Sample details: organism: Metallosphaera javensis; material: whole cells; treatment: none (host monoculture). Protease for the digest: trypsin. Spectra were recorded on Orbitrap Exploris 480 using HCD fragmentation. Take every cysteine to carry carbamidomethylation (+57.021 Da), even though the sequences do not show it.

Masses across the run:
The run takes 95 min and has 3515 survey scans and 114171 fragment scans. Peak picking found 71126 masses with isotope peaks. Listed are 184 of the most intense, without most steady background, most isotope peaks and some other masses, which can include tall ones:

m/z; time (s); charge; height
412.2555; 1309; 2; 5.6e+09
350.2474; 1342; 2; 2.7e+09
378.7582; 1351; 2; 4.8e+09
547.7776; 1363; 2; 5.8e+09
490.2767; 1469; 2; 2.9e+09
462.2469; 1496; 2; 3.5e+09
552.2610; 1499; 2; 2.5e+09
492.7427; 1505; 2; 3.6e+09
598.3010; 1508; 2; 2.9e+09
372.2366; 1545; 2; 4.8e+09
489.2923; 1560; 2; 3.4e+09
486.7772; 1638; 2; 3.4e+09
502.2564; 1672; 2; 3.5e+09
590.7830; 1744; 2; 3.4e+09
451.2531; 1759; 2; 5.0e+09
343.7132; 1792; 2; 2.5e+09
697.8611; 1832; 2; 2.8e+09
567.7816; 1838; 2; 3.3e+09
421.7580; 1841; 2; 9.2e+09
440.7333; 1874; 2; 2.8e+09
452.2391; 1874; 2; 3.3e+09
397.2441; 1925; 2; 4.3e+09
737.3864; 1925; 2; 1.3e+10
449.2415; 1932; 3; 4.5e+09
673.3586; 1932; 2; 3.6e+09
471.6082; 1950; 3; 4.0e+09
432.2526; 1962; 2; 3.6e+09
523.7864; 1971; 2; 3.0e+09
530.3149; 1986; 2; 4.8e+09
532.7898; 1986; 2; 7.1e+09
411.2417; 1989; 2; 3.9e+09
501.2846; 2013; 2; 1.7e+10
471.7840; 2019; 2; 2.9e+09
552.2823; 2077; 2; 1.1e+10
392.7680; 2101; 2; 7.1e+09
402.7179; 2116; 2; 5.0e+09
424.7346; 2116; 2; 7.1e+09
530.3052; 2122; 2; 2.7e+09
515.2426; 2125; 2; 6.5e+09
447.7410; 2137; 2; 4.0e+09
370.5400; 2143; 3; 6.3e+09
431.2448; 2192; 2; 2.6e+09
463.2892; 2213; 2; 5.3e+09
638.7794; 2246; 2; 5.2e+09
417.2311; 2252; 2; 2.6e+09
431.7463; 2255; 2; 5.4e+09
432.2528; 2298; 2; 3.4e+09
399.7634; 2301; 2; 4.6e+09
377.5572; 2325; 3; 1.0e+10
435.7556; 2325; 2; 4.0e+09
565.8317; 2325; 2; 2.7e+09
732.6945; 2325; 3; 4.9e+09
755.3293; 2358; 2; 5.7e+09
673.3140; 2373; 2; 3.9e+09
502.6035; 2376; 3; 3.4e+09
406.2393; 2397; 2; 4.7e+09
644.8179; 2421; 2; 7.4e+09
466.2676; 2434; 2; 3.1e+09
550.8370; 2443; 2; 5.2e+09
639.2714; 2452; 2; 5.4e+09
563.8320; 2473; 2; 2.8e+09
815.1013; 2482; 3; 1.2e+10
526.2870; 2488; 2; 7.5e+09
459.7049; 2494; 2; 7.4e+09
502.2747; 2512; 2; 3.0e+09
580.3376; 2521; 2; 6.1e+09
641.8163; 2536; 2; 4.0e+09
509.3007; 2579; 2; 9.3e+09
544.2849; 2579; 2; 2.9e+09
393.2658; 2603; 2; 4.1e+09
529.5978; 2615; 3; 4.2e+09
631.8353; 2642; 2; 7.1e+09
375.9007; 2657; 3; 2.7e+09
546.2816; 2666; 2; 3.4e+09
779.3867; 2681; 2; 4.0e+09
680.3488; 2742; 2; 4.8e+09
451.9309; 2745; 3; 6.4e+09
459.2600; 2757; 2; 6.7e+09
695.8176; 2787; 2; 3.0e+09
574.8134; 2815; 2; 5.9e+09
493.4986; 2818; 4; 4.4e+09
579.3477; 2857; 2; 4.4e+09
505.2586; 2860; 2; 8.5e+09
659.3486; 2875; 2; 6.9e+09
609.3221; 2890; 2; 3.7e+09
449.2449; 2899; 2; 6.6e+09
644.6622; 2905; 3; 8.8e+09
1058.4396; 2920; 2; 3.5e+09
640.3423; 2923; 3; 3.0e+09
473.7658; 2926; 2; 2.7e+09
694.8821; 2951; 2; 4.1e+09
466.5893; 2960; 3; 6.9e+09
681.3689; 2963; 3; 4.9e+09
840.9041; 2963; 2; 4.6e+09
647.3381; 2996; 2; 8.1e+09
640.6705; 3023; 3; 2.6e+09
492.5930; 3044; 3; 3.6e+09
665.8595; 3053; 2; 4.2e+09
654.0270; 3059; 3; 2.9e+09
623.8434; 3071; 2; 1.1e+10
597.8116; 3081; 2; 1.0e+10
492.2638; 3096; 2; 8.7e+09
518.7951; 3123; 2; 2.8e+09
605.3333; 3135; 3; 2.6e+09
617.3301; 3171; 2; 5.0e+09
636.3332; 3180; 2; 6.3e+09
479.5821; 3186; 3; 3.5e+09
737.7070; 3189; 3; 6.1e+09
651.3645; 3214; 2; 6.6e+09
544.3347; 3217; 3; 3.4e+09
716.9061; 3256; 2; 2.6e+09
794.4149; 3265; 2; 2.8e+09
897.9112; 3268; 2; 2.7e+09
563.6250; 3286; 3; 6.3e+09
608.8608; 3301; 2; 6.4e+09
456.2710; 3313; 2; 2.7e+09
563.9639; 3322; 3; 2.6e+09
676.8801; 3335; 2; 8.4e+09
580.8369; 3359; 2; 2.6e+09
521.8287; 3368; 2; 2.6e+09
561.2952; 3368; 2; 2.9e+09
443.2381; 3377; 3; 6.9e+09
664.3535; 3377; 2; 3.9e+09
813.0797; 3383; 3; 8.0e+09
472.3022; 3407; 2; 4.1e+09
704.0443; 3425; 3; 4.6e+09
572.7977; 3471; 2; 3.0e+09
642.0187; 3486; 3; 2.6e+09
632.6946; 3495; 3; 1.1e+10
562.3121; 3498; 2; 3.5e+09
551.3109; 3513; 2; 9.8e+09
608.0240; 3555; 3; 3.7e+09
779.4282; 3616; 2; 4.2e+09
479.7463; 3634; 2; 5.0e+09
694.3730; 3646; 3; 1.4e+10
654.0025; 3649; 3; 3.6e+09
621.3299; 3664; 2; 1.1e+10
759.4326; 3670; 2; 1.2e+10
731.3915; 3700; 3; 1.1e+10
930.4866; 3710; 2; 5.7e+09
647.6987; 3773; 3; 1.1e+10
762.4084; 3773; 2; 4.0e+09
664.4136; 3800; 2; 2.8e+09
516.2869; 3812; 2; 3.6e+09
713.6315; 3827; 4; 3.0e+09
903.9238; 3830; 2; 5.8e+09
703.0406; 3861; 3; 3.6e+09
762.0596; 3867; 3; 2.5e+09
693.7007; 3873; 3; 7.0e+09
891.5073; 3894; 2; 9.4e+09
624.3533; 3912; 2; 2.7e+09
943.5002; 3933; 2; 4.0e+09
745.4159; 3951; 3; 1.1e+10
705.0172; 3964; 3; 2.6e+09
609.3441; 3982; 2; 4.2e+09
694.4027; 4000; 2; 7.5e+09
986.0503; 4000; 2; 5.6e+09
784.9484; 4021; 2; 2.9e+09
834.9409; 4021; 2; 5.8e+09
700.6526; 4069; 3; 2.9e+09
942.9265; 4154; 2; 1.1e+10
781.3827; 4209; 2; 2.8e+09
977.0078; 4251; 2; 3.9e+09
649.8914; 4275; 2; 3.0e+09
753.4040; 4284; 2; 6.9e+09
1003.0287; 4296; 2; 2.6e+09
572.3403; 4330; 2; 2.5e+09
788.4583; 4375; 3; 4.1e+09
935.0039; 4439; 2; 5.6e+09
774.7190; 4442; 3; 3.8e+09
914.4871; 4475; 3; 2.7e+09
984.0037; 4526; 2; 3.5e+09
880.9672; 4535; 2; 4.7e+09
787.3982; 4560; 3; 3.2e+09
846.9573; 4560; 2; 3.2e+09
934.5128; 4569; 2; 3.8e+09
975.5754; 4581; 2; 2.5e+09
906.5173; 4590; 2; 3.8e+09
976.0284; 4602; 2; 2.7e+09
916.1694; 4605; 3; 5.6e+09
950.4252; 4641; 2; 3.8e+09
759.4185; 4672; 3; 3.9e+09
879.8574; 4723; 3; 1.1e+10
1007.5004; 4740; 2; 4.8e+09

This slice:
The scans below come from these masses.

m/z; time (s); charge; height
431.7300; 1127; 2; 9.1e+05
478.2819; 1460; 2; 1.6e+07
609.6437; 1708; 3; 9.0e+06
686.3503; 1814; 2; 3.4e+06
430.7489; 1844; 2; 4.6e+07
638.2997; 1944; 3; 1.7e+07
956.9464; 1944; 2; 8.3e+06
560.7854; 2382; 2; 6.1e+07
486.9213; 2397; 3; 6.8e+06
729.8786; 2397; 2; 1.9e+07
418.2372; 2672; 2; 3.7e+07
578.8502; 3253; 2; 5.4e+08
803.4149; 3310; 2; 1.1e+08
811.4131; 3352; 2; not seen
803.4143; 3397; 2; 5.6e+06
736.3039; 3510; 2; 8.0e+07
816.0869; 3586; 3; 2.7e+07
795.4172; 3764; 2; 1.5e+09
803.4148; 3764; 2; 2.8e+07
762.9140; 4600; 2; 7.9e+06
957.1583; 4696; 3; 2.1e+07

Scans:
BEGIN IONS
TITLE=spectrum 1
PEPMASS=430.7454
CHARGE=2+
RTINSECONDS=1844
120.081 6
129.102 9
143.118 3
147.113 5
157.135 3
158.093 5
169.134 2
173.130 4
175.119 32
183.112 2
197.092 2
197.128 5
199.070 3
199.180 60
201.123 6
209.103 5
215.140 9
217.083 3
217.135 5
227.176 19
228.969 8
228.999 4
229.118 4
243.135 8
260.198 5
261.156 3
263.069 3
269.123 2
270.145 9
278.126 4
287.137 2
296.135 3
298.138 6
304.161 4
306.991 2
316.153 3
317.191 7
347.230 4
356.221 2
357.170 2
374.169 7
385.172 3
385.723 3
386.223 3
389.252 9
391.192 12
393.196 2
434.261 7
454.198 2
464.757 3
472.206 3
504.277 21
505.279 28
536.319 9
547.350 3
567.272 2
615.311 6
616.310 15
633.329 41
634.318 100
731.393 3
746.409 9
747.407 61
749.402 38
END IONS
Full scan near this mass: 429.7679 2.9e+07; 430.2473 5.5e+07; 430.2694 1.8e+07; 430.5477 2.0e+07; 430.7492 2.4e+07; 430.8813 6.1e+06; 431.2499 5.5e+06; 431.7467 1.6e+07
Fragment assignments: no ion series assigned
Rank 1: unassigned

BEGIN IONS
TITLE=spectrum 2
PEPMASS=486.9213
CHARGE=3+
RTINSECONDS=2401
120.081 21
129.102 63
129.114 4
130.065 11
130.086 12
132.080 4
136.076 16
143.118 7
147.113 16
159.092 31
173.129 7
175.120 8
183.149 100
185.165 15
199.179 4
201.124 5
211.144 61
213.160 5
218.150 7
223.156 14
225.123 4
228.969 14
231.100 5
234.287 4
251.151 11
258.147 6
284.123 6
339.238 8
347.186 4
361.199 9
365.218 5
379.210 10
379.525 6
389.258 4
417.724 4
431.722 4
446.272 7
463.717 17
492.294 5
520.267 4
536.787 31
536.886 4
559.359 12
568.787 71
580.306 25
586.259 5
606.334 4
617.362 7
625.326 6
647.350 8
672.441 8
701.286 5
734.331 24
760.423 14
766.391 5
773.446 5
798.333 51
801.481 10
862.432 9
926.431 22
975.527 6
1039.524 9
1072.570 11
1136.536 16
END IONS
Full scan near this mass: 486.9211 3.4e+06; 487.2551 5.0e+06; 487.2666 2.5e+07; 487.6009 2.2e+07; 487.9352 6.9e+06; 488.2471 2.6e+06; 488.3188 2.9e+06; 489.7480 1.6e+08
Fragment assignments:
m/z 120.081: F immonium
m/z 129.102: y1-H2O
m/z 130.086: y1-NH3
m/z 147.113: y1
m/z 159.092: W immonium
m/z 201.124: y2-NH3
m/z 218.150: y2
m/z 223.156: a2
m/z 225.123: y4-NH3^2
m/z 251.151: b2
m/z 347.186: b6^2
m/z 361.199: b3-H2O
m/z 365.218: y3
m/z 379.210: b3
m/z 431.722: b7-NH3^2
m/z 492.294: b4
m/z 580.306: y6
m/z 606.334: b5
m/z 766.391: y7
m/z 862.432: b7-NH3
Rank 1: HIQLNSWGGTFAK
Certainty: confident
Another precursor seems to contribute: IPLPLKPDM(ox)YEK, charge 3, m/z 487.27; its peaks: b2 211.144, y4 586.259, y5 701.286, y6 798.333, y7 926.431

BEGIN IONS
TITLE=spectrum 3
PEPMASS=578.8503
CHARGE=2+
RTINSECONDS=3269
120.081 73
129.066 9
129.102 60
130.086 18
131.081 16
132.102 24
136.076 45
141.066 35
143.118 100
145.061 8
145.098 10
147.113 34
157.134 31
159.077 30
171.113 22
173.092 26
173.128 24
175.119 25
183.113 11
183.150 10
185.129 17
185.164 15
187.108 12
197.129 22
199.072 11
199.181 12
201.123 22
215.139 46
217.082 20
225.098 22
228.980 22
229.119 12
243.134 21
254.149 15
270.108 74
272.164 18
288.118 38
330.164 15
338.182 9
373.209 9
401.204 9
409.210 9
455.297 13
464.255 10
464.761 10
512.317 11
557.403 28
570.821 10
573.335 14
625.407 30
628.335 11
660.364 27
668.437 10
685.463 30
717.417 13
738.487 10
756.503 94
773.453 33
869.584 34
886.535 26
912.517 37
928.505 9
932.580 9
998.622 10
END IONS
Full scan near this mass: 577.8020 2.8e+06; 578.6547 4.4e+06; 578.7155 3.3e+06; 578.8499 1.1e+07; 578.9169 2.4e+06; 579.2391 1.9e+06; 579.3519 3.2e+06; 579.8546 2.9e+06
Fragment assignments:
m/z 131.081: a2
m/z 132.102: y1
m/z 141.066: b2-H2O
m/z 159.077: b2
m/z 270.108: b3-H2O
m/z 288.118: b3
m/z 330.164: internal SEI
m/z 373.209: a4
m/z 401.204: b4
m/z 455.297: internal IAQK(me)
m/z 557.403: y5
m/z 668.437: y6-NH3
m/z 685.463: y6
m/z 756.503: y7
m/z 869.584: y8
m/z 912.517: b9
m/z 998.622: y9
Rank 1: ASEIAQK(me)LGIL
Certainty: probable

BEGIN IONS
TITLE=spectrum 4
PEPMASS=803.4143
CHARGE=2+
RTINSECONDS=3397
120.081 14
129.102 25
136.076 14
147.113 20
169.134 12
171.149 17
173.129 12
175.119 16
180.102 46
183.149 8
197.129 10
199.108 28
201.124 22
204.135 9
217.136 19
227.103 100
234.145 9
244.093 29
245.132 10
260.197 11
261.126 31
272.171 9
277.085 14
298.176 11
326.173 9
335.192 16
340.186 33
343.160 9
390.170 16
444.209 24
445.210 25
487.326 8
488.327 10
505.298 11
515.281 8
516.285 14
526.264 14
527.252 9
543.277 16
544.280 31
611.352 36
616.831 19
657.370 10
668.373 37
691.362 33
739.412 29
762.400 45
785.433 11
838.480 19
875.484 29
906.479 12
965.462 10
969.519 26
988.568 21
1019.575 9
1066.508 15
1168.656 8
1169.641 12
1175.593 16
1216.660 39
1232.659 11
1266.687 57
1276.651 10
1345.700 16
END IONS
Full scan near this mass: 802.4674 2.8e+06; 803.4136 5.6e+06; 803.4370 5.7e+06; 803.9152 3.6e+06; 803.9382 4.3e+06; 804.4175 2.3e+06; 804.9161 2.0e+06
Fragment assignments:
m/z 129.102: y1-H2O
m/z 147.113: y1
m/z 197.129: b2-CH4SO
m/z 234.145: y2
m/z 244.093: internal GEG
m/z 261.126: b2
m/z 326.173: b3-CH4SO
m/z 335.192: y3
m/z 390.170: b3
m/z 505.298: y5
m/z 691.362: y7
m/z 762.400: y8
m/z 875.484: y9
m/z 988.568: y10
m/z 1216.660: y12
m/z 1345.700: y13
Rank 1: IM(ox)EPMLLAGEGITSK
Certainty: confident

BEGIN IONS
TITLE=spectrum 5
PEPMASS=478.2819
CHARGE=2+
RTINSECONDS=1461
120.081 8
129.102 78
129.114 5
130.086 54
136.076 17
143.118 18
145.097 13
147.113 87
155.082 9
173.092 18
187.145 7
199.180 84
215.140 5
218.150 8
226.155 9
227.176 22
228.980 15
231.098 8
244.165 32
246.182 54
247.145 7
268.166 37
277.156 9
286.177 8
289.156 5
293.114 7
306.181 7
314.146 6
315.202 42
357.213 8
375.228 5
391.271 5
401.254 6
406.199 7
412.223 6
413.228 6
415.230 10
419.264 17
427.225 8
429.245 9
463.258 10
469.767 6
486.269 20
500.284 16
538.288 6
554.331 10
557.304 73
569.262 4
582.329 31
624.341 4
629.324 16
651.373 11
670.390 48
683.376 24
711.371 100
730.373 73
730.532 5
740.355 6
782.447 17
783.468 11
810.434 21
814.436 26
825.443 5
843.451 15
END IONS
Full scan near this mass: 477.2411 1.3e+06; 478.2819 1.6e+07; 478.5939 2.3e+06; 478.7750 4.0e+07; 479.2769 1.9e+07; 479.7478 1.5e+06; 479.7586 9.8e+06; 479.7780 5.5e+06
Fragment assignments:
m/z 129.102: y1-H2O
m/z 130.086: y1-NH3
m/z 145.097: a2
m/z 147.113: y1
m/z 155.082: b2-H2O
m/z 173.092: b2
m/z 226.155: y2-H2O
m/z 244.165: y2
m/z 268.166: b3-H2O
m/z 286.177: b3
m/z 314.146: internal AAGN
m/z 415.230: y4
m/z 469.767: p-NH3^2
m/z 486.269: y5
m/z 557.304: y6
m/z 670.390: y7
m/z 783.468: y8
Rank 1: ATIIAAGNPK
Certainty: confident

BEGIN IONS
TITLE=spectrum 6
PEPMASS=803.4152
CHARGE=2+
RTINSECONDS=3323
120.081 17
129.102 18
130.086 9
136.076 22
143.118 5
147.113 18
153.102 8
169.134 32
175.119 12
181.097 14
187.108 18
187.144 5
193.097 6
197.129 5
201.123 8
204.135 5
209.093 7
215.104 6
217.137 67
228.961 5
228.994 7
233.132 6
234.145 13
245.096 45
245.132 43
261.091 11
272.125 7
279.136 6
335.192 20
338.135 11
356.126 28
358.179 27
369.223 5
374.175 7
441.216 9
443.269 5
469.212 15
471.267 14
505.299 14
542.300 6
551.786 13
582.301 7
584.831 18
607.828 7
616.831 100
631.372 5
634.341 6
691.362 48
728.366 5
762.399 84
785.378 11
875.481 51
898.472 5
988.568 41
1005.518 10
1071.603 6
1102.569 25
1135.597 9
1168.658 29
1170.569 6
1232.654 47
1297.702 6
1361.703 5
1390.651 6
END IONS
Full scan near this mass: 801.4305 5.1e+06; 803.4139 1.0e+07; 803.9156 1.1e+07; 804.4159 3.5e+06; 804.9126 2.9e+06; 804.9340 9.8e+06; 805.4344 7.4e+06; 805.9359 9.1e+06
The same precursor as scan 4. A modification may sit on another residue here, which would move the fragments between the two sites. The peaks in common include scan 4's y1, y2, y3, y5, y7, y8, y9 and y10.
Fragment assignments:
m/z 129.102: y1-H2O
m/z 130.086: y1-NH3
m/z 147.113: y1
m/z 217.137: a2
m/z 234.145: y2
m/z 245.096: internal PM(ox)
m/z 245.132: b2
m/z 261.091: internal ME
m/z 335.192: y3
m/z 358.179: internal PM(ox)L
m/z 374.175: b3
m/z 471.267: internal PM(ox)LL
m/z 505.299: y5
m/z 542.300: internal PM(ox)LLA
m/z 584.831: y12-CH4SO^2
m/z 607.828: y12-H2O^2
m/z 616.831: y12^2
m/z 634.341: y6
m/z 691.362: y7
m/z 762.399: y8
m/z 875.481: y9
m/z 988.568: y10
m/z 1071.603: y11-CH4SO
m/z 1135.597: y11
m/z 1168.658: y12-CH4SO
m/z 1232.654: y12
m/z 1297.702: y13-CH4SO
m/z 1361.703: y13
Rank 1: IMEPM(ox)LLAGEGITSK
Certainty: confident

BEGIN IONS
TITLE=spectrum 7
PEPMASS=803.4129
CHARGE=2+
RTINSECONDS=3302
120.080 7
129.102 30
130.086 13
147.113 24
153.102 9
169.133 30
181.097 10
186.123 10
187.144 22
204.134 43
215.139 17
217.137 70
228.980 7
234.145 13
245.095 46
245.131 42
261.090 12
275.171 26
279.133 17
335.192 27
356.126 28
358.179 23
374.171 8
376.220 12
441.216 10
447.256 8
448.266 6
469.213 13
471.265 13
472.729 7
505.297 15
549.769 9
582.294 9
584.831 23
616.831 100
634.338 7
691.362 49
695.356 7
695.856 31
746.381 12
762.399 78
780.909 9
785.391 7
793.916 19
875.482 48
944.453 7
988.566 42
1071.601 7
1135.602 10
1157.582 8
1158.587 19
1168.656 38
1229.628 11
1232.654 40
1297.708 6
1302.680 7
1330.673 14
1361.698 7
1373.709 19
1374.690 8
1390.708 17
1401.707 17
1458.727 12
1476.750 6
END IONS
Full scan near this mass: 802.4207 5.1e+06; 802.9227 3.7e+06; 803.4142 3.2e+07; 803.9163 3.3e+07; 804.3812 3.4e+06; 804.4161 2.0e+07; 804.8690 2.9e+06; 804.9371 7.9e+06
Same precursor as scan 4, but 2 min earlier. A modification may sit on another residue here, which would move the fragments between the two sites. Recurring here: scan 4's y1, y2, y3, y5, y7, y8, y9 and y10.
Fragment assignments:
m/z 129.102: y1-H2O
m/z 130.086: y1-NH3
m/z 147.113: y1
m/z 187.144: internal IT-CO
m/z 215.139: internal IT
m/z 217.137: a2
m/z 234.145: y2
m/z 245.095: internal PM(ox)
m/z 245.131: b2
m/z 261.090: internal ME
m/z 335.192: y3
m/z 358.179: internal PM(ox)L
m/z 374.171: b3
m/z 471.265: internal PM(ox)LL
m/z 505.297: y5
m/z 584.831: y12-CH4SO^2
m/z 616.831: y12^2
m/z 634.338: y6
m/z 691.362: y7
m/z 762.399: y8
m/z 875.482: y9
m/z 988.566: y10
m/z 1071.601: y11-CH4SO
m/z 1135.602: y11
m/z 1168.656: y12-CH4SO
m/z 1232.654: y12
m/z 1361.698: y13
Rank 1: IMEPM(ox)LLAGEGITSK
Certainty: confident

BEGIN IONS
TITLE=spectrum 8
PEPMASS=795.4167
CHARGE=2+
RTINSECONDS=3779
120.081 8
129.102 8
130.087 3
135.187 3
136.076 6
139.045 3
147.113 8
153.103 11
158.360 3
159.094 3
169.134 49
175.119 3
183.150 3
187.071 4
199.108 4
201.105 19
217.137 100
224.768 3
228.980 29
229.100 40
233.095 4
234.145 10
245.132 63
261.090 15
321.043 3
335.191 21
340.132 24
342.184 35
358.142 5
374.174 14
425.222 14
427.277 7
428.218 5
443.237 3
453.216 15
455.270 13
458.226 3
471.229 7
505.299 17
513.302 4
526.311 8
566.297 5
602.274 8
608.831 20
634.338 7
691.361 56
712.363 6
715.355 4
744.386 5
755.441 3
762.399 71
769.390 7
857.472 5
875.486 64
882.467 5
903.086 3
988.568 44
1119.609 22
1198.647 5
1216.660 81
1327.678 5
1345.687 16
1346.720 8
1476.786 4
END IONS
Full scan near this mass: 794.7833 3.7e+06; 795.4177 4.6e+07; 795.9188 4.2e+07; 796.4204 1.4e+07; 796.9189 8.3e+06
Relative to scan 7, the neutral mass is about 15.99 Da lighter. Shared peaks include that scan's y2, y3, y5, y6, y7, y8, y9 and y10. Moved by the same mass, divided by the ion's charge: that scan's y11 to 1119.609, y12 to 1216.660, y12^2 to 608.831, y13 to 1345.687.
Fragment assignments:
m/z 129.102: y1-H2O
m/z 130.087: y1-NH3
m/z 147.113: y1
m/z 187.071: internal GE
m/z 201.105: internal PM-CO
m/z 217.137: a2
m/z 229.100: internal PM
m/z 233.095: internal ME-CO
m/z 234.145: y2
m/z 245.132: b2
m/z 261.090: internal ME
m/z 335.191: y3
m/z 340.132: internal MEP-H2O
m/z 342.184: internal PML
m/z 358.142: internal MEP
m/z 374.174: b3
m/z 453.216: b4-H2O
m/z 455.270: internal PMLL
m/z 471.229: b4
m/z 505.299: y5
m/z 602.274: b5
m/z 608.831: y12^2
m/z 634.338: y6
m/z 691.361: y7
m/z 715.355: b6
m/z 744.386: y8-H2O
m/z 762.399: y8
m/z 857.472: y9-H2O
m/z 875.486: y9
m/z 988.568: y10
m/z 1119.609: y11
m/z 1198.647: y12-H2O
m/z 1216.660: y12
m/z 1327.678: y13-H2O
m/z 1345.687: y13
Rank 1: IMEPMLLAGEGITSK
Certainty: confident

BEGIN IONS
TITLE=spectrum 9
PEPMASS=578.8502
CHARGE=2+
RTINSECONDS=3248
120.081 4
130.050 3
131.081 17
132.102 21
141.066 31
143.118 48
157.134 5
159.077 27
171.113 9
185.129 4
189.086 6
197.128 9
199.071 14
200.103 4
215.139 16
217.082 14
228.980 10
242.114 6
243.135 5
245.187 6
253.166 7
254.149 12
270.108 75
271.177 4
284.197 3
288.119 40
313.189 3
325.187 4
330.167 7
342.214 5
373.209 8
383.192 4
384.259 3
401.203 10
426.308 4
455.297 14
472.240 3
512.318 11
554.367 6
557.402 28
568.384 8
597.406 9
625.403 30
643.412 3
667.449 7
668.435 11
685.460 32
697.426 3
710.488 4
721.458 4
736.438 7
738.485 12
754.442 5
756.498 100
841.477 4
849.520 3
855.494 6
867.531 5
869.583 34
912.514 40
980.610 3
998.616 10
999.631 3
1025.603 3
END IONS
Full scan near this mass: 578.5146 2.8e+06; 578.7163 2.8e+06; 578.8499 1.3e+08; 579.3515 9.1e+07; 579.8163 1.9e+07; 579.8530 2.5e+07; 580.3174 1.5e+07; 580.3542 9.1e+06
The same precursor as scan 3 and at about the same time. The peaks in common include that scan's b4, b9, y1, y5, y6, y7, y8 and y9.
Fragment assignments:
m/z 131.081: a2
m/z 132.102: y1
m/z 141.066: b2-H2O
m/z 143.118: internal LG-CO
m/z 157.134: internal IA-CO
m/z 159.077: b2
m/z 171.113: internal LG
m/z 185.129: internal IA
m/z 189.086: internal SE-CO
m/z 199.071: internal SE-H2O
m/z 200.103: internal AQ
m/z 215.139: internal EI-CO
m/z 217.082: internal SE
m/z 243.135: internal EI
m/z 245.187: y2
m/z 270.108: b3-H2O
m/z 271.177: internal QK(me)
m/z 284.197: y3-H2O
m/z 288.119: b3
m/z 313.189: internal IAQ
m/z 330.167: internal SEI
m/z 342.214: internal AQK(me)
m/z 373.209: a4
m/z 383.192: b4-H2O
m/z 384.259: internal QK(me)L
m/z 401.203: b4
m/z 426.308: internal K(me)LGI
m/z 455.297: internal IAQK(me)
m/z 472.240: b5
m/z 557.402: y5
m/z 668.435: y6-NH3
m/z 685.460: y6
m/z 756.498: y7
m/z 855.494: b8
m/z 869.583: y8
m/z 912.514: b9
m/z 980.610: y9-H2O
m/z 998.616: y9
m/z 1025.603: b10
Rank 1: ASEIAQK(me)LGIL
Certainty: probable

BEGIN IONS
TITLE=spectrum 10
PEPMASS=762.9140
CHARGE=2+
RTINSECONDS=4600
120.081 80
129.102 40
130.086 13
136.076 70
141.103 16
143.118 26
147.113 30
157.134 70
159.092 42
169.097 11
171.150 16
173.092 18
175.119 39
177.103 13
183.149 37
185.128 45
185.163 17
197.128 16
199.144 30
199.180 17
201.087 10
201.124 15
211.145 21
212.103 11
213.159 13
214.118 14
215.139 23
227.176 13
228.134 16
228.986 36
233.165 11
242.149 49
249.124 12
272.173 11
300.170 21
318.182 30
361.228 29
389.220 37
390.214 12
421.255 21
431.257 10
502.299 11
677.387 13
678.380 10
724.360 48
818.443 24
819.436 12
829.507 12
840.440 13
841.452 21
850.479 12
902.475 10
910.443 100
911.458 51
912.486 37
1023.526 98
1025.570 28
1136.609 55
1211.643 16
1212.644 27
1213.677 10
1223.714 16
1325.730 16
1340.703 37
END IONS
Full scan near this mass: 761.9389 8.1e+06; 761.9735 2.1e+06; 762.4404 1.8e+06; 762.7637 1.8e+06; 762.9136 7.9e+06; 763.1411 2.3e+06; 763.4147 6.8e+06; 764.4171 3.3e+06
Fragment assignments:
m/z 120.081: F immonium
m/z 157.134: a2
m/z 159.092: W immonium
m/z 175.119: y1
m/z 185.128: b2
m/z 199.180: internal IL-CO
m/z 227.176: internal IL
m/z 242.149: b3
m/z 272.173: internal LW-CO
m/z 300.170: internal LW
m/z 318.182: internal IGF
m/z 389.220: b4
m/z 421.255: y3
m/z 502.299: b5
m/z 724.360: y6
m/z 910.443: y7
m/z 1023.526: y8
m/z 1136.609: y9
m/z 1340.703: y11
Rank 1: AIGFILWSTDVFR
Certainty: confident

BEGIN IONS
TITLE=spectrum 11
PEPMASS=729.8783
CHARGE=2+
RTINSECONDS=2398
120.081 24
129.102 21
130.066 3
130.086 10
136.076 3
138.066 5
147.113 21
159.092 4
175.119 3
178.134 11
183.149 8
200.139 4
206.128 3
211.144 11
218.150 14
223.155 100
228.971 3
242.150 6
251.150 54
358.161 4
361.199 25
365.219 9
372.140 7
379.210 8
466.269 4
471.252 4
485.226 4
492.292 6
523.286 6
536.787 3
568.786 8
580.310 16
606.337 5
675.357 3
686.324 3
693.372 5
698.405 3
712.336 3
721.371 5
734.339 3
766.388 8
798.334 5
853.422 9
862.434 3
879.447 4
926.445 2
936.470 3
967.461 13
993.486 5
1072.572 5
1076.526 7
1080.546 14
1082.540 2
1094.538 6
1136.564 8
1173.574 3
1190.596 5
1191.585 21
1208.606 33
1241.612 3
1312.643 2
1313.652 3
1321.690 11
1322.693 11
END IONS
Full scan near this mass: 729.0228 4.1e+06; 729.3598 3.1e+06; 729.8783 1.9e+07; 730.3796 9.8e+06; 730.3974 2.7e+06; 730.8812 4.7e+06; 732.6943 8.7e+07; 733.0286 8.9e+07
Same neutral mass as scan 2, at another charge and at about the same time. Recurring here: that scan's b3, b4, b5, y1, y2, y3, y6 and y7.
Fragment assignments:
m/z 120.081: F immonium
m/z 129.102: y1-H2O
m/z 130.086: y1-NH3
m/z 147.113: y1
m/z 159.092: W immonium
m/z 200.139: y2-H2O
m/z 218.150: y2
m/z 223.155: a2
m/z 242.150: internal IQ
m/z 251.150: b2
m/z 361.199: b3-H2O
m/z 365.219: y3
m/z 379.210: b3
m/z 466.269: y4
m/z 492.292: b4
m/z 523.286: y5
m/z 580.310: y6
m/z 606.337: b5
m/z 675.357: b6-H2O
m/z 693.372: b6
m/z 721.371: p-NH3^2
m/z 766.388: y7
m/z 853.422: y8
m/z 879.447: b7
m/z 936.470: b8
m/z 967.461: y9
m/z 993.486: b9
m/z 1076.526: b10-H2O
m/z 1080.546: y10
m/z 1094.538: b10
m/z 1190.596: y11-H2O
m/z 1191.585: y11-NH3
m/z 1208.606: y11
m/z 1241.612: b11
m/z 1312.643: b12
m/z 1313.652: b12 isotope
m/z 1321.690: y12
m/z 1322.693: y12 isotope
Rank 1: HIQLNSWGGTFAK
Certainty: confident

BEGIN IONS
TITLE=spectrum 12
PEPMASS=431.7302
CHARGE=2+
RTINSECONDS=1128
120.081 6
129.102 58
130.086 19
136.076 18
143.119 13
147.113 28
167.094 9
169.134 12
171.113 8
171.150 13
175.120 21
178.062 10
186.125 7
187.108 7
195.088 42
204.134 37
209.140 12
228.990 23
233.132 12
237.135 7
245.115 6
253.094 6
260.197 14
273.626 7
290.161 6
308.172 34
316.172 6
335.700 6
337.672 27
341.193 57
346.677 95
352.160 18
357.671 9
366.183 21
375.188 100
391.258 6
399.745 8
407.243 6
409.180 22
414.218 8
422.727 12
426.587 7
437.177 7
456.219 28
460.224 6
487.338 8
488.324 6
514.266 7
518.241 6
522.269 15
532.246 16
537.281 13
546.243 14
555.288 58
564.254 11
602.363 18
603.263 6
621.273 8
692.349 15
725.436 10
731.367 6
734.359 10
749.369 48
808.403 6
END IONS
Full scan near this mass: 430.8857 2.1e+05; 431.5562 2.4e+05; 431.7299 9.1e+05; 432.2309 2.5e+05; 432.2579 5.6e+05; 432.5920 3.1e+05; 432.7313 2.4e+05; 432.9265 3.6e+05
Fragment assignments:
m/z 129.102: y1-H2O
m/z 130.086: y1-NH3
m/z 143.119: a2
m/z 147.113: y1
m/z 167.094: internal GH-CO
m/z 171.113: b2
m/z 186.125: y2-H2O
m/z 187.108: y2-NH3
m/z 195.088: internal GH
m/z 204.134: y2
m/z 209.140: internal HV-CO
m/z 237.135: internal HV
m/z 253.094: internal DH
m/z 290.161: b3-H2O
m/z 308.172: b3
m/z 337.672: y6-H2O^2
m/z 341.193: y3
m/z 346.677: y6^2
m/z 352.160: internal HVD
m/z 366.183: y7-H2O^2
m/z 375.188: y7^2
m/z 407.243: b4
m/z 409.180: internal GHVD
m/z 422.727: p-H2O^2
m/z 456.219: y4
m/z 522.269: b5
m/z 537.281: y5-H2O
m/z 555.288: y5
m/z 692.349: y6
m/z 749.369: y7
Rank 1: IGHVDHGK
Certainty: likely
Other possibilities: LGHVDHGK [unlikely]
These differ only by I and L, which have the same mass.

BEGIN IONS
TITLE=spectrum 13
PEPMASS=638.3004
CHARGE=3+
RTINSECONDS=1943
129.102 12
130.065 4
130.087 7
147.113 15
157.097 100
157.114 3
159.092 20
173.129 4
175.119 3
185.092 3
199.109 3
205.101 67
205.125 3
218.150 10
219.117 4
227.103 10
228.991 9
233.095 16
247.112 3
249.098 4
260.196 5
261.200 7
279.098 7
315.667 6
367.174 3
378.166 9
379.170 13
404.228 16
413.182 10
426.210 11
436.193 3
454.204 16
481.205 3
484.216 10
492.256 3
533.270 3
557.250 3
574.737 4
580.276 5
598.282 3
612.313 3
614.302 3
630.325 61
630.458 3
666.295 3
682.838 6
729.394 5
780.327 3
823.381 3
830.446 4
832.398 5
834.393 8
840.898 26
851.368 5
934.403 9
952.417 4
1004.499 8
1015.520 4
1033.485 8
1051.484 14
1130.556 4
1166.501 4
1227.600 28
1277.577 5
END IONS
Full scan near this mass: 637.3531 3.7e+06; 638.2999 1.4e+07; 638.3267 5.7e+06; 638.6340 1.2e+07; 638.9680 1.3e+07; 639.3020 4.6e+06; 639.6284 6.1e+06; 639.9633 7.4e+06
Fragment assignments:
m/z 129.102: y1-H2O
m/z 130.087: y1-NH3
m/z 147.113: y1
m/z 159.092: W immonium
m/z 199.109: internal PE-CO
m/z 205.101: a2
m/z 218.150: y2
m/z 227.103: internal PE
m/z 233.095: b2
m/z 315.667: y5^2
m/z 367.174: internal TQH
m/z 404.228: y3
m/z 413.182: internal PEW
m/z 454.204: internal STQH
m/z 484.216: internal PEWA
m/z 533.270: y4
m/z 598.282: internal PDNATV
m/z 612.313: y5-H2O
m/z 614.302: y11^2
m/z 630.325: y5
m/z 682.838: y12^2
m/z 729.394: y6
m/z 830.446: y7
m/z 832.398: y15-NH3^2
m/z 840.898: y15^2
m/z 1015.520: y9
m/z 1130.556: y10
m/z 1166.501: b11-H2O
m/z 1227.600: y11
Rank 1: TMSTQHPDNATVPEWAK
Certainty: confident

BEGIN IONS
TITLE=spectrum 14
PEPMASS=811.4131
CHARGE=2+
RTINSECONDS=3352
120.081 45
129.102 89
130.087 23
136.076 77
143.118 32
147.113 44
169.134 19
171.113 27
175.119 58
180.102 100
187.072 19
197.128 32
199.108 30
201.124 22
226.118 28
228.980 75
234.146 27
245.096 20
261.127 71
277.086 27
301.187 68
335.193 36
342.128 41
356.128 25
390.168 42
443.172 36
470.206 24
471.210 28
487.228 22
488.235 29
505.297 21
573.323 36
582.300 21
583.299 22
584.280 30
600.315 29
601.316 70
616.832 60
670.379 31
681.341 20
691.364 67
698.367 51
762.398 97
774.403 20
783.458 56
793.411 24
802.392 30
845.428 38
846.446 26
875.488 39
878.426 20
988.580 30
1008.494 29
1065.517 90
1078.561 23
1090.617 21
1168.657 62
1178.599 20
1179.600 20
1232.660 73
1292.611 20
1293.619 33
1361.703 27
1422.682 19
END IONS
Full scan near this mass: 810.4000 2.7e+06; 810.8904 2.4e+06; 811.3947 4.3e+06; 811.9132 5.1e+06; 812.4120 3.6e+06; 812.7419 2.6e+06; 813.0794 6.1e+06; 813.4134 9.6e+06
Against scan 6, the neutral mass is about 16.00 Da heavier. Shared peaks include scan 6's y5, y7, y8, y9, y10, y12, y12^2 and y13. Shifted by that mass: that scan's b2 to 261.127, b3 to 390.168.
Fragment assignments:
m/z 129.102: y1-H2O
m/z 130.087: y1-NH3
m/z 147.113: y1
m/z 197.128: b2-CH4SO
m/z 234.146: y2
m/z 261.127: b2
m/z 335.193: y3
m/z 390.168: b3
m/z 487.228: b4
m/z 505.297: y5
m/z 616.832: y12^2
m/z 691.364: y7
m/z 762.398: y8
m/z 875.488: y9
m/z 988.580: y10
m/z 1168.657: y12-CH4SO
m/z 1232.660: y12
m/z 1361.703: y13
Rank 1: IM(ox)EPM(ox)LLAGEGITSK
Certainty: confident

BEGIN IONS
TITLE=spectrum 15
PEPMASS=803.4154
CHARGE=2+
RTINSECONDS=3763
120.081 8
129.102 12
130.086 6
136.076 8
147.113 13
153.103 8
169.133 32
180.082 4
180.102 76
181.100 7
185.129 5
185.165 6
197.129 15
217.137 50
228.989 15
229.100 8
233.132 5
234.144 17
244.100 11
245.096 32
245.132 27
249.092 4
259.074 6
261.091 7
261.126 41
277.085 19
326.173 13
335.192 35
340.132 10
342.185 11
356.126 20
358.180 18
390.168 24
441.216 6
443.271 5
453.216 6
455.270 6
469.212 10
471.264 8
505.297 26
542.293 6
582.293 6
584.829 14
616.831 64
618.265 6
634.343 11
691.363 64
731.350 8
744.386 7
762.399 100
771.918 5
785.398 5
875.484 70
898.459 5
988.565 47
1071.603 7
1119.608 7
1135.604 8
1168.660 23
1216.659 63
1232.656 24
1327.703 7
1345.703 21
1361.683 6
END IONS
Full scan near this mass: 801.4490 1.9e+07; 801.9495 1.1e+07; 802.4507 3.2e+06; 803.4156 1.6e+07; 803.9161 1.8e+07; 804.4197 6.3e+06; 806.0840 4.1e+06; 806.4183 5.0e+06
Same precursor as scan 6, but 7 min later. A modification may sit on another residue here, which would move the fragments between the two sites. Recurring here: scan 6's y2, y3, y5, y6, y7, y8, y9 and y10.
Fragment assignments:
m/z 129.102: y1-H2O
m/z 130.086: y1-NH3
m/z 147.113: y1
m/z 185.129: internal LA
m/z 197.129: b2-CH4SO
m/z 217.137: internal ML-CO
m/z 229.100: internal PM
m/z 233.132: a2
m/z 234.144: y2
m/z 245.132: internal ML
m/z 249.092: internal M(ox)E-CO
m/z 259.074: internal M(ox)E-H2O
m/z 261.126: b2
m/z 277.085: internal M(ox)E
m/z 326.173: b3-CH4SO
m/z 335.192: y3
m/z 342.185: internal PML
m/z 390.168: b3
m/z 455.270: internal PMLL
m/z 469.212: b4-H2O
m/z 505.297: y5
m/z 618.265: b5
m/z 634.343: y6
m/z 691.363: y7
m/z 731.350: b6
m/z 744.386: y8-H2O
m/z 762.399: y8
m/z 875.484: y9
m/z 988.565: y10
m/z 1119.608: y11
m/z 1216.659: y12
m/z 1327.703: y13-H2O
m/z 1345.703: y13
Rank 1: IM(ox)EPMLLAGEGITSK
Certainty: confident

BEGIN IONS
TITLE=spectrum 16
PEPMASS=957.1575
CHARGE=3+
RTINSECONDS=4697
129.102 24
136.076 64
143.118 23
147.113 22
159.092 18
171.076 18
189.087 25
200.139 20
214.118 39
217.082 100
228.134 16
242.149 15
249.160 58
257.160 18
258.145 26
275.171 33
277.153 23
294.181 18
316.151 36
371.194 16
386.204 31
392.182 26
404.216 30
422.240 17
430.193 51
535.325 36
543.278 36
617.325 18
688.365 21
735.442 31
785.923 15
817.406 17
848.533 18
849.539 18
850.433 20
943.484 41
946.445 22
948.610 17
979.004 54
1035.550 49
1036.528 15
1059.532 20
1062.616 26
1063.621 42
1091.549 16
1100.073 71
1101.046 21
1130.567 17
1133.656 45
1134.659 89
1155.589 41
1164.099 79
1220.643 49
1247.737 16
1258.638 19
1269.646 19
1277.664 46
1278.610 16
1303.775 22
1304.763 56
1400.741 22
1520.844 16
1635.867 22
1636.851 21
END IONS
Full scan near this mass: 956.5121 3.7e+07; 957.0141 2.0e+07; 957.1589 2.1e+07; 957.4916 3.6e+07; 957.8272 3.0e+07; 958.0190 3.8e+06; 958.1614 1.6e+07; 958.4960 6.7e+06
Fragment assignments:
m/z 129.102: y1-H2O
m/z 147.113: y1
m/z 159.092: W immonium
m/z 189.087: a2
m/z 200.139: internal NL-CO
m/z 214.118: internal VN
m/z 217.082: b2
m/z 228.134: internal NL
m/z 242.149: internal LQ
m/z 257.160: y2-H2O
m/z 258.145: y2-NH3
m/z 275.171: y2
m/z 316.151: b3
m/z 371.194: internal LQE
m/z 386.204: y3-H2O
m/z 404.216: y3
m/z 430.193: b4
m/z 543.278: b5
m/z 617.325: y5
m/z 688.365: y6
m/z 785.923: y14^2
m/z 817.406: y7
m/z 943.484: y16^2
m/z 946.445: y8
m/z 979.004: y17^2
m/z 1035.550: y18^2
m/z 1059.532: y9
m/z 1091.549: b19^2
m/z 1100.073: y19^2
m/z 1130.567: y10
m/z 1155.589: y20-NH3^2
m/z 1164.099: y20^2
m/z 1220.643: y21^2
m/z 1258.638: y11
m/z 1277.664: y22^2
m/z 1400.741: y12
Rank 1: TDVNLQELAWEAVK(me)QALEEANVEQK
Certainty: probable

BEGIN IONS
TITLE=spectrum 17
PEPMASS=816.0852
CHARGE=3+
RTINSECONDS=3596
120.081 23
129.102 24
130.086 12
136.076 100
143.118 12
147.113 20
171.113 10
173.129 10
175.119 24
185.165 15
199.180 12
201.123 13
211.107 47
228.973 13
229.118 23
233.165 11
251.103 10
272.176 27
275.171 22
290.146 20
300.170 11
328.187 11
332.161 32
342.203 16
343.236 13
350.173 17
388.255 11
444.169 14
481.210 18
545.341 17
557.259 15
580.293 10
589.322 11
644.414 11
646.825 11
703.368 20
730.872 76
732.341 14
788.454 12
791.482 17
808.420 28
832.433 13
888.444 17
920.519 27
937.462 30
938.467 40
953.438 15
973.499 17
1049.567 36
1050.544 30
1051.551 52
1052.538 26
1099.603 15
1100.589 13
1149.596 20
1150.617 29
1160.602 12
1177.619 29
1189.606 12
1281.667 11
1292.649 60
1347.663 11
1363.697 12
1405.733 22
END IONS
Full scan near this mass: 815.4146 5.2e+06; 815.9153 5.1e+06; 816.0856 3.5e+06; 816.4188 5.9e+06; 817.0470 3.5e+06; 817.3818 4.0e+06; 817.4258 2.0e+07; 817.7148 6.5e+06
Fragment assignments:
m/z 120.081: F immonium
m/z 129.102: y1-H2O
m/z 130.086: y1-NH3
m/z 147.113: y1
m/z 233.165: a2
m/z 275.171: y2
m/z 832.433: y7
m/z 1099.603: y10
m/z 1281.667: y12-NH3
m/z 1347.663: b12
Rank 1: IFDTTLRDGEQAPGIDLTIDQK
Certainty: possible
Another precursor seems to contribute: VSYMVIEGEYALGAK, charge 2, m/z 815.41; its peaks: b3 350.173, y4 388.255, b4 481.210, y8 808.420, y9 937.462, y10 1050.544

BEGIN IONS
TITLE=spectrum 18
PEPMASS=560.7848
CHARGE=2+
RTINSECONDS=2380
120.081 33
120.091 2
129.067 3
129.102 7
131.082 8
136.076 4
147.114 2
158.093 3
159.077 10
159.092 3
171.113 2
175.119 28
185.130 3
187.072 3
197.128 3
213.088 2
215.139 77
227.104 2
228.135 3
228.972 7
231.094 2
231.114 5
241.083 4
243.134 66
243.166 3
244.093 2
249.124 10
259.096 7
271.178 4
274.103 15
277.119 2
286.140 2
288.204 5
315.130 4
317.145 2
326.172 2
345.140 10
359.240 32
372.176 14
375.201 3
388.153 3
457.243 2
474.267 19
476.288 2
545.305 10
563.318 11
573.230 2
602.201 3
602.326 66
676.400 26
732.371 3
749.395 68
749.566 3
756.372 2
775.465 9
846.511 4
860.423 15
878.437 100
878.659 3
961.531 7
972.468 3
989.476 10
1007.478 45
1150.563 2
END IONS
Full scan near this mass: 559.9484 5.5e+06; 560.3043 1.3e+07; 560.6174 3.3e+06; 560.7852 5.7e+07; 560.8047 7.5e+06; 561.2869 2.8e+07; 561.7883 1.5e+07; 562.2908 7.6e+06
Fragment assignments: no ion series assigned
Rank 1: unknown

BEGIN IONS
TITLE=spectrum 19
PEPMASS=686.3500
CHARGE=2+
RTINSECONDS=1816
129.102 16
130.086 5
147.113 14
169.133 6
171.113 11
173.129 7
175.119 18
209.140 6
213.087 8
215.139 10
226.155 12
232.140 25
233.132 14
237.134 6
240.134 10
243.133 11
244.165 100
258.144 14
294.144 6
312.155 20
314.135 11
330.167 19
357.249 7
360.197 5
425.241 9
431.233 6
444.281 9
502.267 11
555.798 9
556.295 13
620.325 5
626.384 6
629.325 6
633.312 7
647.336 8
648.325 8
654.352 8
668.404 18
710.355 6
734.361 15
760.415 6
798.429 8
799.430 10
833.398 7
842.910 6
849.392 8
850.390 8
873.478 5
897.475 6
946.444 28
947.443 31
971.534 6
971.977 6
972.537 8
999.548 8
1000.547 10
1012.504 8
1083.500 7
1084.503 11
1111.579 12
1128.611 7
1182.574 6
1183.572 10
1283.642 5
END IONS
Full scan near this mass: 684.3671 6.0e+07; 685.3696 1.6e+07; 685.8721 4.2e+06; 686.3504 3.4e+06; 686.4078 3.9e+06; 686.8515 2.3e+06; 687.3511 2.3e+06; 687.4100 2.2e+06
Fragment assignments: no ion series assigned
Rank 1: unassigned

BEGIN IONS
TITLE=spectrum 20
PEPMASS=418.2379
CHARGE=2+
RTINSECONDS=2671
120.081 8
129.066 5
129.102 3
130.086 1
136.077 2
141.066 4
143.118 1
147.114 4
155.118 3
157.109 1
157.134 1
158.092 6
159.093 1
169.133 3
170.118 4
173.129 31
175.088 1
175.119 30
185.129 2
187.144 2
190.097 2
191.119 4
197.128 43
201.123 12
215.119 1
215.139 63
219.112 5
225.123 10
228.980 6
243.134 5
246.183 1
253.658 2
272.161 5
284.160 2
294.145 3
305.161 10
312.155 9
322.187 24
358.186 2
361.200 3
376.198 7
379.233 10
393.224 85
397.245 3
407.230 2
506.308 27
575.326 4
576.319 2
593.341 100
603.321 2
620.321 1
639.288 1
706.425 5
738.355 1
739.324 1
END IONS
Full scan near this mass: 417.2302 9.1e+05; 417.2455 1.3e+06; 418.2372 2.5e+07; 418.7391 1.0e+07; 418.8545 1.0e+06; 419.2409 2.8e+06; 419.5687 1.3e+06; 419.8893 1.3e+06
Fragment assignments:
m/z 120.081: F immonium
m/z 157.109: y1-H2O
m/z 157.134: internal LA-CO
m/z 158.092: y1-NH3
m/z 173.129: internal LS-CO
m/z 175.119: y1
m/z 185.129: internal LA
m/z 191.119: internal AF-CO
m/z 201.123: internal LS
m/z 215.139: a2
m/z 219.112: internal AF
m/z 225.123: b2-H2O
m/z 243.134: b2
m/z 253.658: y4^2
m/z 272.161: internal SLA
m/z 305.161: y2-NH3
m/z 312.155: b3-H2O
m/z 322.187: y2
m/z 376.198: y3-NH3
m/z 393.224: y3
m/z 506.308: y4
m/z 575.326: y5-H2O
m/z 576.319: y5-NH3
m/z 593.341: y5
m/z 706.425: y6
Rank 1: ELSLAFR
Certainty: confident

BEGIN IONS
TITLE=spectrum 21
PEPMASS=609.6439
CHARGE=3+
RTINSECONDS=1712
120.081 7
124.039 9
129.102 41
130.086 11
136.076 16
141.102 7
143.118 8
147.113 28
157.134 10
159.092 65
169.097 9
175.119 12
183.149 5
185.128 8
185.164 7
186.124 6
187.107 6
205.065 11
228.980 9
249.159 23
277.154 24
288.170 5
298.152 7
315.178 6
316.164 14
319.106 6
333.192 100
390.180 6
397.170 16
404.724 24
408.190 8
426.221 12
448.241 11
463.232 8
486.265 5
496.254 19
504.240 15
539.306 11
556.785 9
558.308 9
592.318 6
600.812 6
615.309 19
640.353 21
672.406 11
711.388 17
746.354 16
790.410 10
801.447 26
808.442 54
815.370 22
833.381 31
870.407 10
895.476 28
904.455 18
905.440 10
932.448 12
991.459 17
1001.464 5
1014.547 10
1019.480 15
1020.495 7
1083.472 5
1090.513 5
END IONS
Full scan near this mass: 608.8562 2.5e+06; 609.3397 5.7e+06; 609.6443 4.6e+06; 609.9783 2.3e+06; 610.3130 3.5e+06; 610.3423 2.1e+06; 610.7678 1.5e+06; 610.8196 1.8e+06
Fragment assignments:
m/z 175.119: y1
m/z 404.724: y7^2
m/z 408.190: b7-H2O^2
m/z 426.221: y3
m/z 448.241: y8^2
m/z 486.265: b4
m/z 539.306: y4
m/z 615.309: b5
m/z 640.353: y5
m/z 711.388: y6
m/z 746.354: b6
m/z 808.442: y7
m/z 815.370: b7-H2O
m/z 833.381: b7
m/z 895.476: y8
m/z 904.455: a8
m/z 932.448: b8
m/z 1001.464: b9-H2O
m/z 1019.480: b9
Rank 1: RLSEEMSVSPATLHNR
Certainty: confident

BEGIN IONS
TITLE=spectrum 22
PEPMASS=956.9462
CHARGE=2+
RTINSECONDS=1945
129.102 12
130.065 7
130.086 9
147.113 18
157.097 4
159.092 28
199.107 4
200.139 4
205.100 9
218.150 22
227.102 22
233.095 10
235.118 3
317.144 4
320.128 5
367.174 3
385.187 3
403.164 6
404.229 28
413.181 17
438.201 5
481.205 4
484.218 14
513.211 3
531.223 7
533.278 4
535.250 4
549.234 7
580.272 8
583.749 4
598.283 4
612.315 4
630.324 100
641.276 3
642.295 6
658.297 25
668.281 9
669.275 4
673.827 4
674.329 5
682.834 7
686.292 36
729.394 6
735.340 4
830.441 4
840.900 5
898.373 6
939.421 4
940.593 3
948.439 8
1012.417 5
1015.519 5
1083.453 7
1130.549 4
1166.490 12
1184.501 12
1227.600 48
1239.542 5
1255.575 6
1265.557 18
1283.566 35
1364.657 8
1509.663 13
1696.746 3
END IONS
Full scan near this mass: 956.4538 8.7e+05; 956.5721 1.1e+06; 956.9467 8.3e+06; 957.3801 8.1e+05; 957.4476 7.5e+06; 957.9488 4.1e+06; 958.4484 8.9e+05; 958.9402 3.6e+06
The same neutral mass as scan 13, at another charge and at about the same time. Shared peaks include that scan's y5, y6, y7, y9, y10, y11, y12^2 and y15^2.
Fragment assignments:
m/z 129.102: y1-H2O
m/z 130.086: y1-NH3
m/z 147.113: y1
m/z 159.092: W immonium
m/z 199.107: internal PE-CO
m/z 200.139: y2-H2O
m/z 205.100: a2
m/z 218.150: y2
m/z 227.102: internal PE
m/z 233.095: b2
m/z 235.118: internal HP
m/z 317.144: internal STQ
m/z 320.128: b3
m/z 367.174: internal TQH
m/z 403.164: b4-H2O
m/z 404.229: y3
m/z 413.181: internal PEW
m/z 484.218: internal PEWA
m/z 531.223: b5-H2O
m/z 549.234: b5
m/z 583.749: b11-H2O^2
m/z 598.283: internal PDNATV
m/z 612.315: y5-H2O
m/z 630.324: y5
m/z 658.297: a6
m/z 668.281: b6-H2O
m/z 673.827: y12-H2O^2
m/z 674.329: y12-H2O^2 isotope
m/z 682.834: y12^2
m/z 686.292: b6
m/z 729.394: y6
m/z 830.441: y7
m/z 840.900: y15^2
m/z 898.373: b8
m/z 948.439: p-NH3^2
m/z 1012.417: b9
m/z 1015.519: y9
m/z 1083.453: b10
m/z 1130.549: y10
m/z 1166.490: b11-H2O
m/z 1184.501: b11
m/z 1227.600: y11
m/z 1255.575: a12
m/z 1265.557: b12-H2O
m/z 1283.566: b12
m/z 1364.657: y12
m/z 1509.663: b14
Rank 1: TMSTQHPDNATVPEWAK
Certainty: confident

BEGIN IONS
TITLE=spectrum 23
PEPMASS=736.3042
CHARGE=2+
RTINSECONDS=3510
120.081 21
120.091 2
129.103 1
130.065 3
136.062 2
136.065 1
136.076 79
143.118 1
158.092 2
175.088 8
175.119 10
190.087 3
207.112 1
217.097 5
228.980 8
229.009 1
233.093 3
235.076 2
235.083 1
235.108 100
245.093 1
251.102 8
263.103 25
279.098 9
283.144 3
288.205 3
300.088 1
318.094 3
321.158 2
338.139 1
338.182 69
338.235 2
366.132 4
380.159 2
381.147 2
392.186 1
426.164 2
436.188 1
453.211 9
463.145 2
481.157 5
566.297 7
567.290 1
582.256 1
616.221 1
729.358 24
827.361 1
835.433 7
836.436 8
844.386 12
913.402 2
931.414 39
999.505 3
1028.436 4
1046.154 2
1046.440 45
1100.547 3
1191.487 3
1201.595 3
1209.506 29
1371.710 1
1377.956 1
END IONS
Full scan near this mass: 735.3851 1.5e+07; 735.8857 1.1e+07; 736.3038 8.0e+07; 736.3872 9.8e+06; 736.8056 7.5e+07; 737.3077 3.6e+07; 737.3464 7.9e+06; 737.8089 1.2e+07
Fragment assignments:
m/z 120.081: F immonium
m/z 136.076: Y immonium
m/z 158.092: y1-NH3
m/z 175.119: y1
m/z 235.108: a2
m/z 245.093: b2-H2O
m/z 251.102: internal YD-CO
m/z 263.103: b2
m/z 279.098: internal YD
m/z 318.094: internal DSD
m/z 321.158: y2-NH3
m/z 338.182: y2
m/z 366.132: internal YDS
m/z 426.164: b3
m/z 436.188: y3-NH3
m/z 453.211: y3
m/z 481.157: internal YDSD
m/z 566.297: y4
m/z 729.358: y5
m/z 827.361: y6-NH3
m/z 844.386: y6
m/z 913.402: y7-H2O
m/z 931.414: y7
m/z 1028.436: y8-H2O
m/z 1046.440: y8
m/z 1191.487: y9-H2O
m/z 1209.506: y9
Rank 1: DFYDSDYIDYR
Certainty: confident

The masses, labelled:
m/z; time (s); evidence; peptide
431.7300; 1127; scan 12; IGHVDHGK (I or L uncertain)
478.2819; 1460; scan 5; ATIIAAGNPK
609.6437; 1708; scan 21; RLSEEMSVSPATLHNR
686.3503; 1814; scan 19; no label
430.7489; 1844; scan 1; no label
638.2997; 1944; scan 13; TMSTQHPDNATVPEWAK
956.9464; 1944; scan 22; TMSTQHPDNATVPEWAK
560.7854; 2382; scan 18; no label
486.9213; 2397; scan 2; HIQLNSWGGTFAK
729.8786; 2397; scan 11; HIQLNSWGGTFAK
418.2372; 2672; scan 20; ELSLAFR
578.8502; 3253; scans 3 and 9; ASEIAQK(me)LGIL
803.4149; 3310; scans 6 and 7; IMEPM(ox)LLAGEGITSK
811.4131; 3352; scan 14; IM(ox)EPM(ox)LLAGEGITSK
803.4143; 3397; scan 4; IM(ox)EPMLLAGEGITSK
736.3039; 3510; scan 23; DFYDSDYIDYR
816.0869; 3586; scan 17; IFDTTLRDGEQAPGIDLTIDQK (uncertain)
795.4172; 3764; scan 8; IMEPMLLAGEGITSK
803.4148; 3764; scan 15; IM(ox)EPMLLAGEGITSK
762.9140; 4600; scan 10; AIGFILWSTDVFR
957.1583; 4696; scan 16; TDVNLQELAWEAVK(me)QALEEANVEQK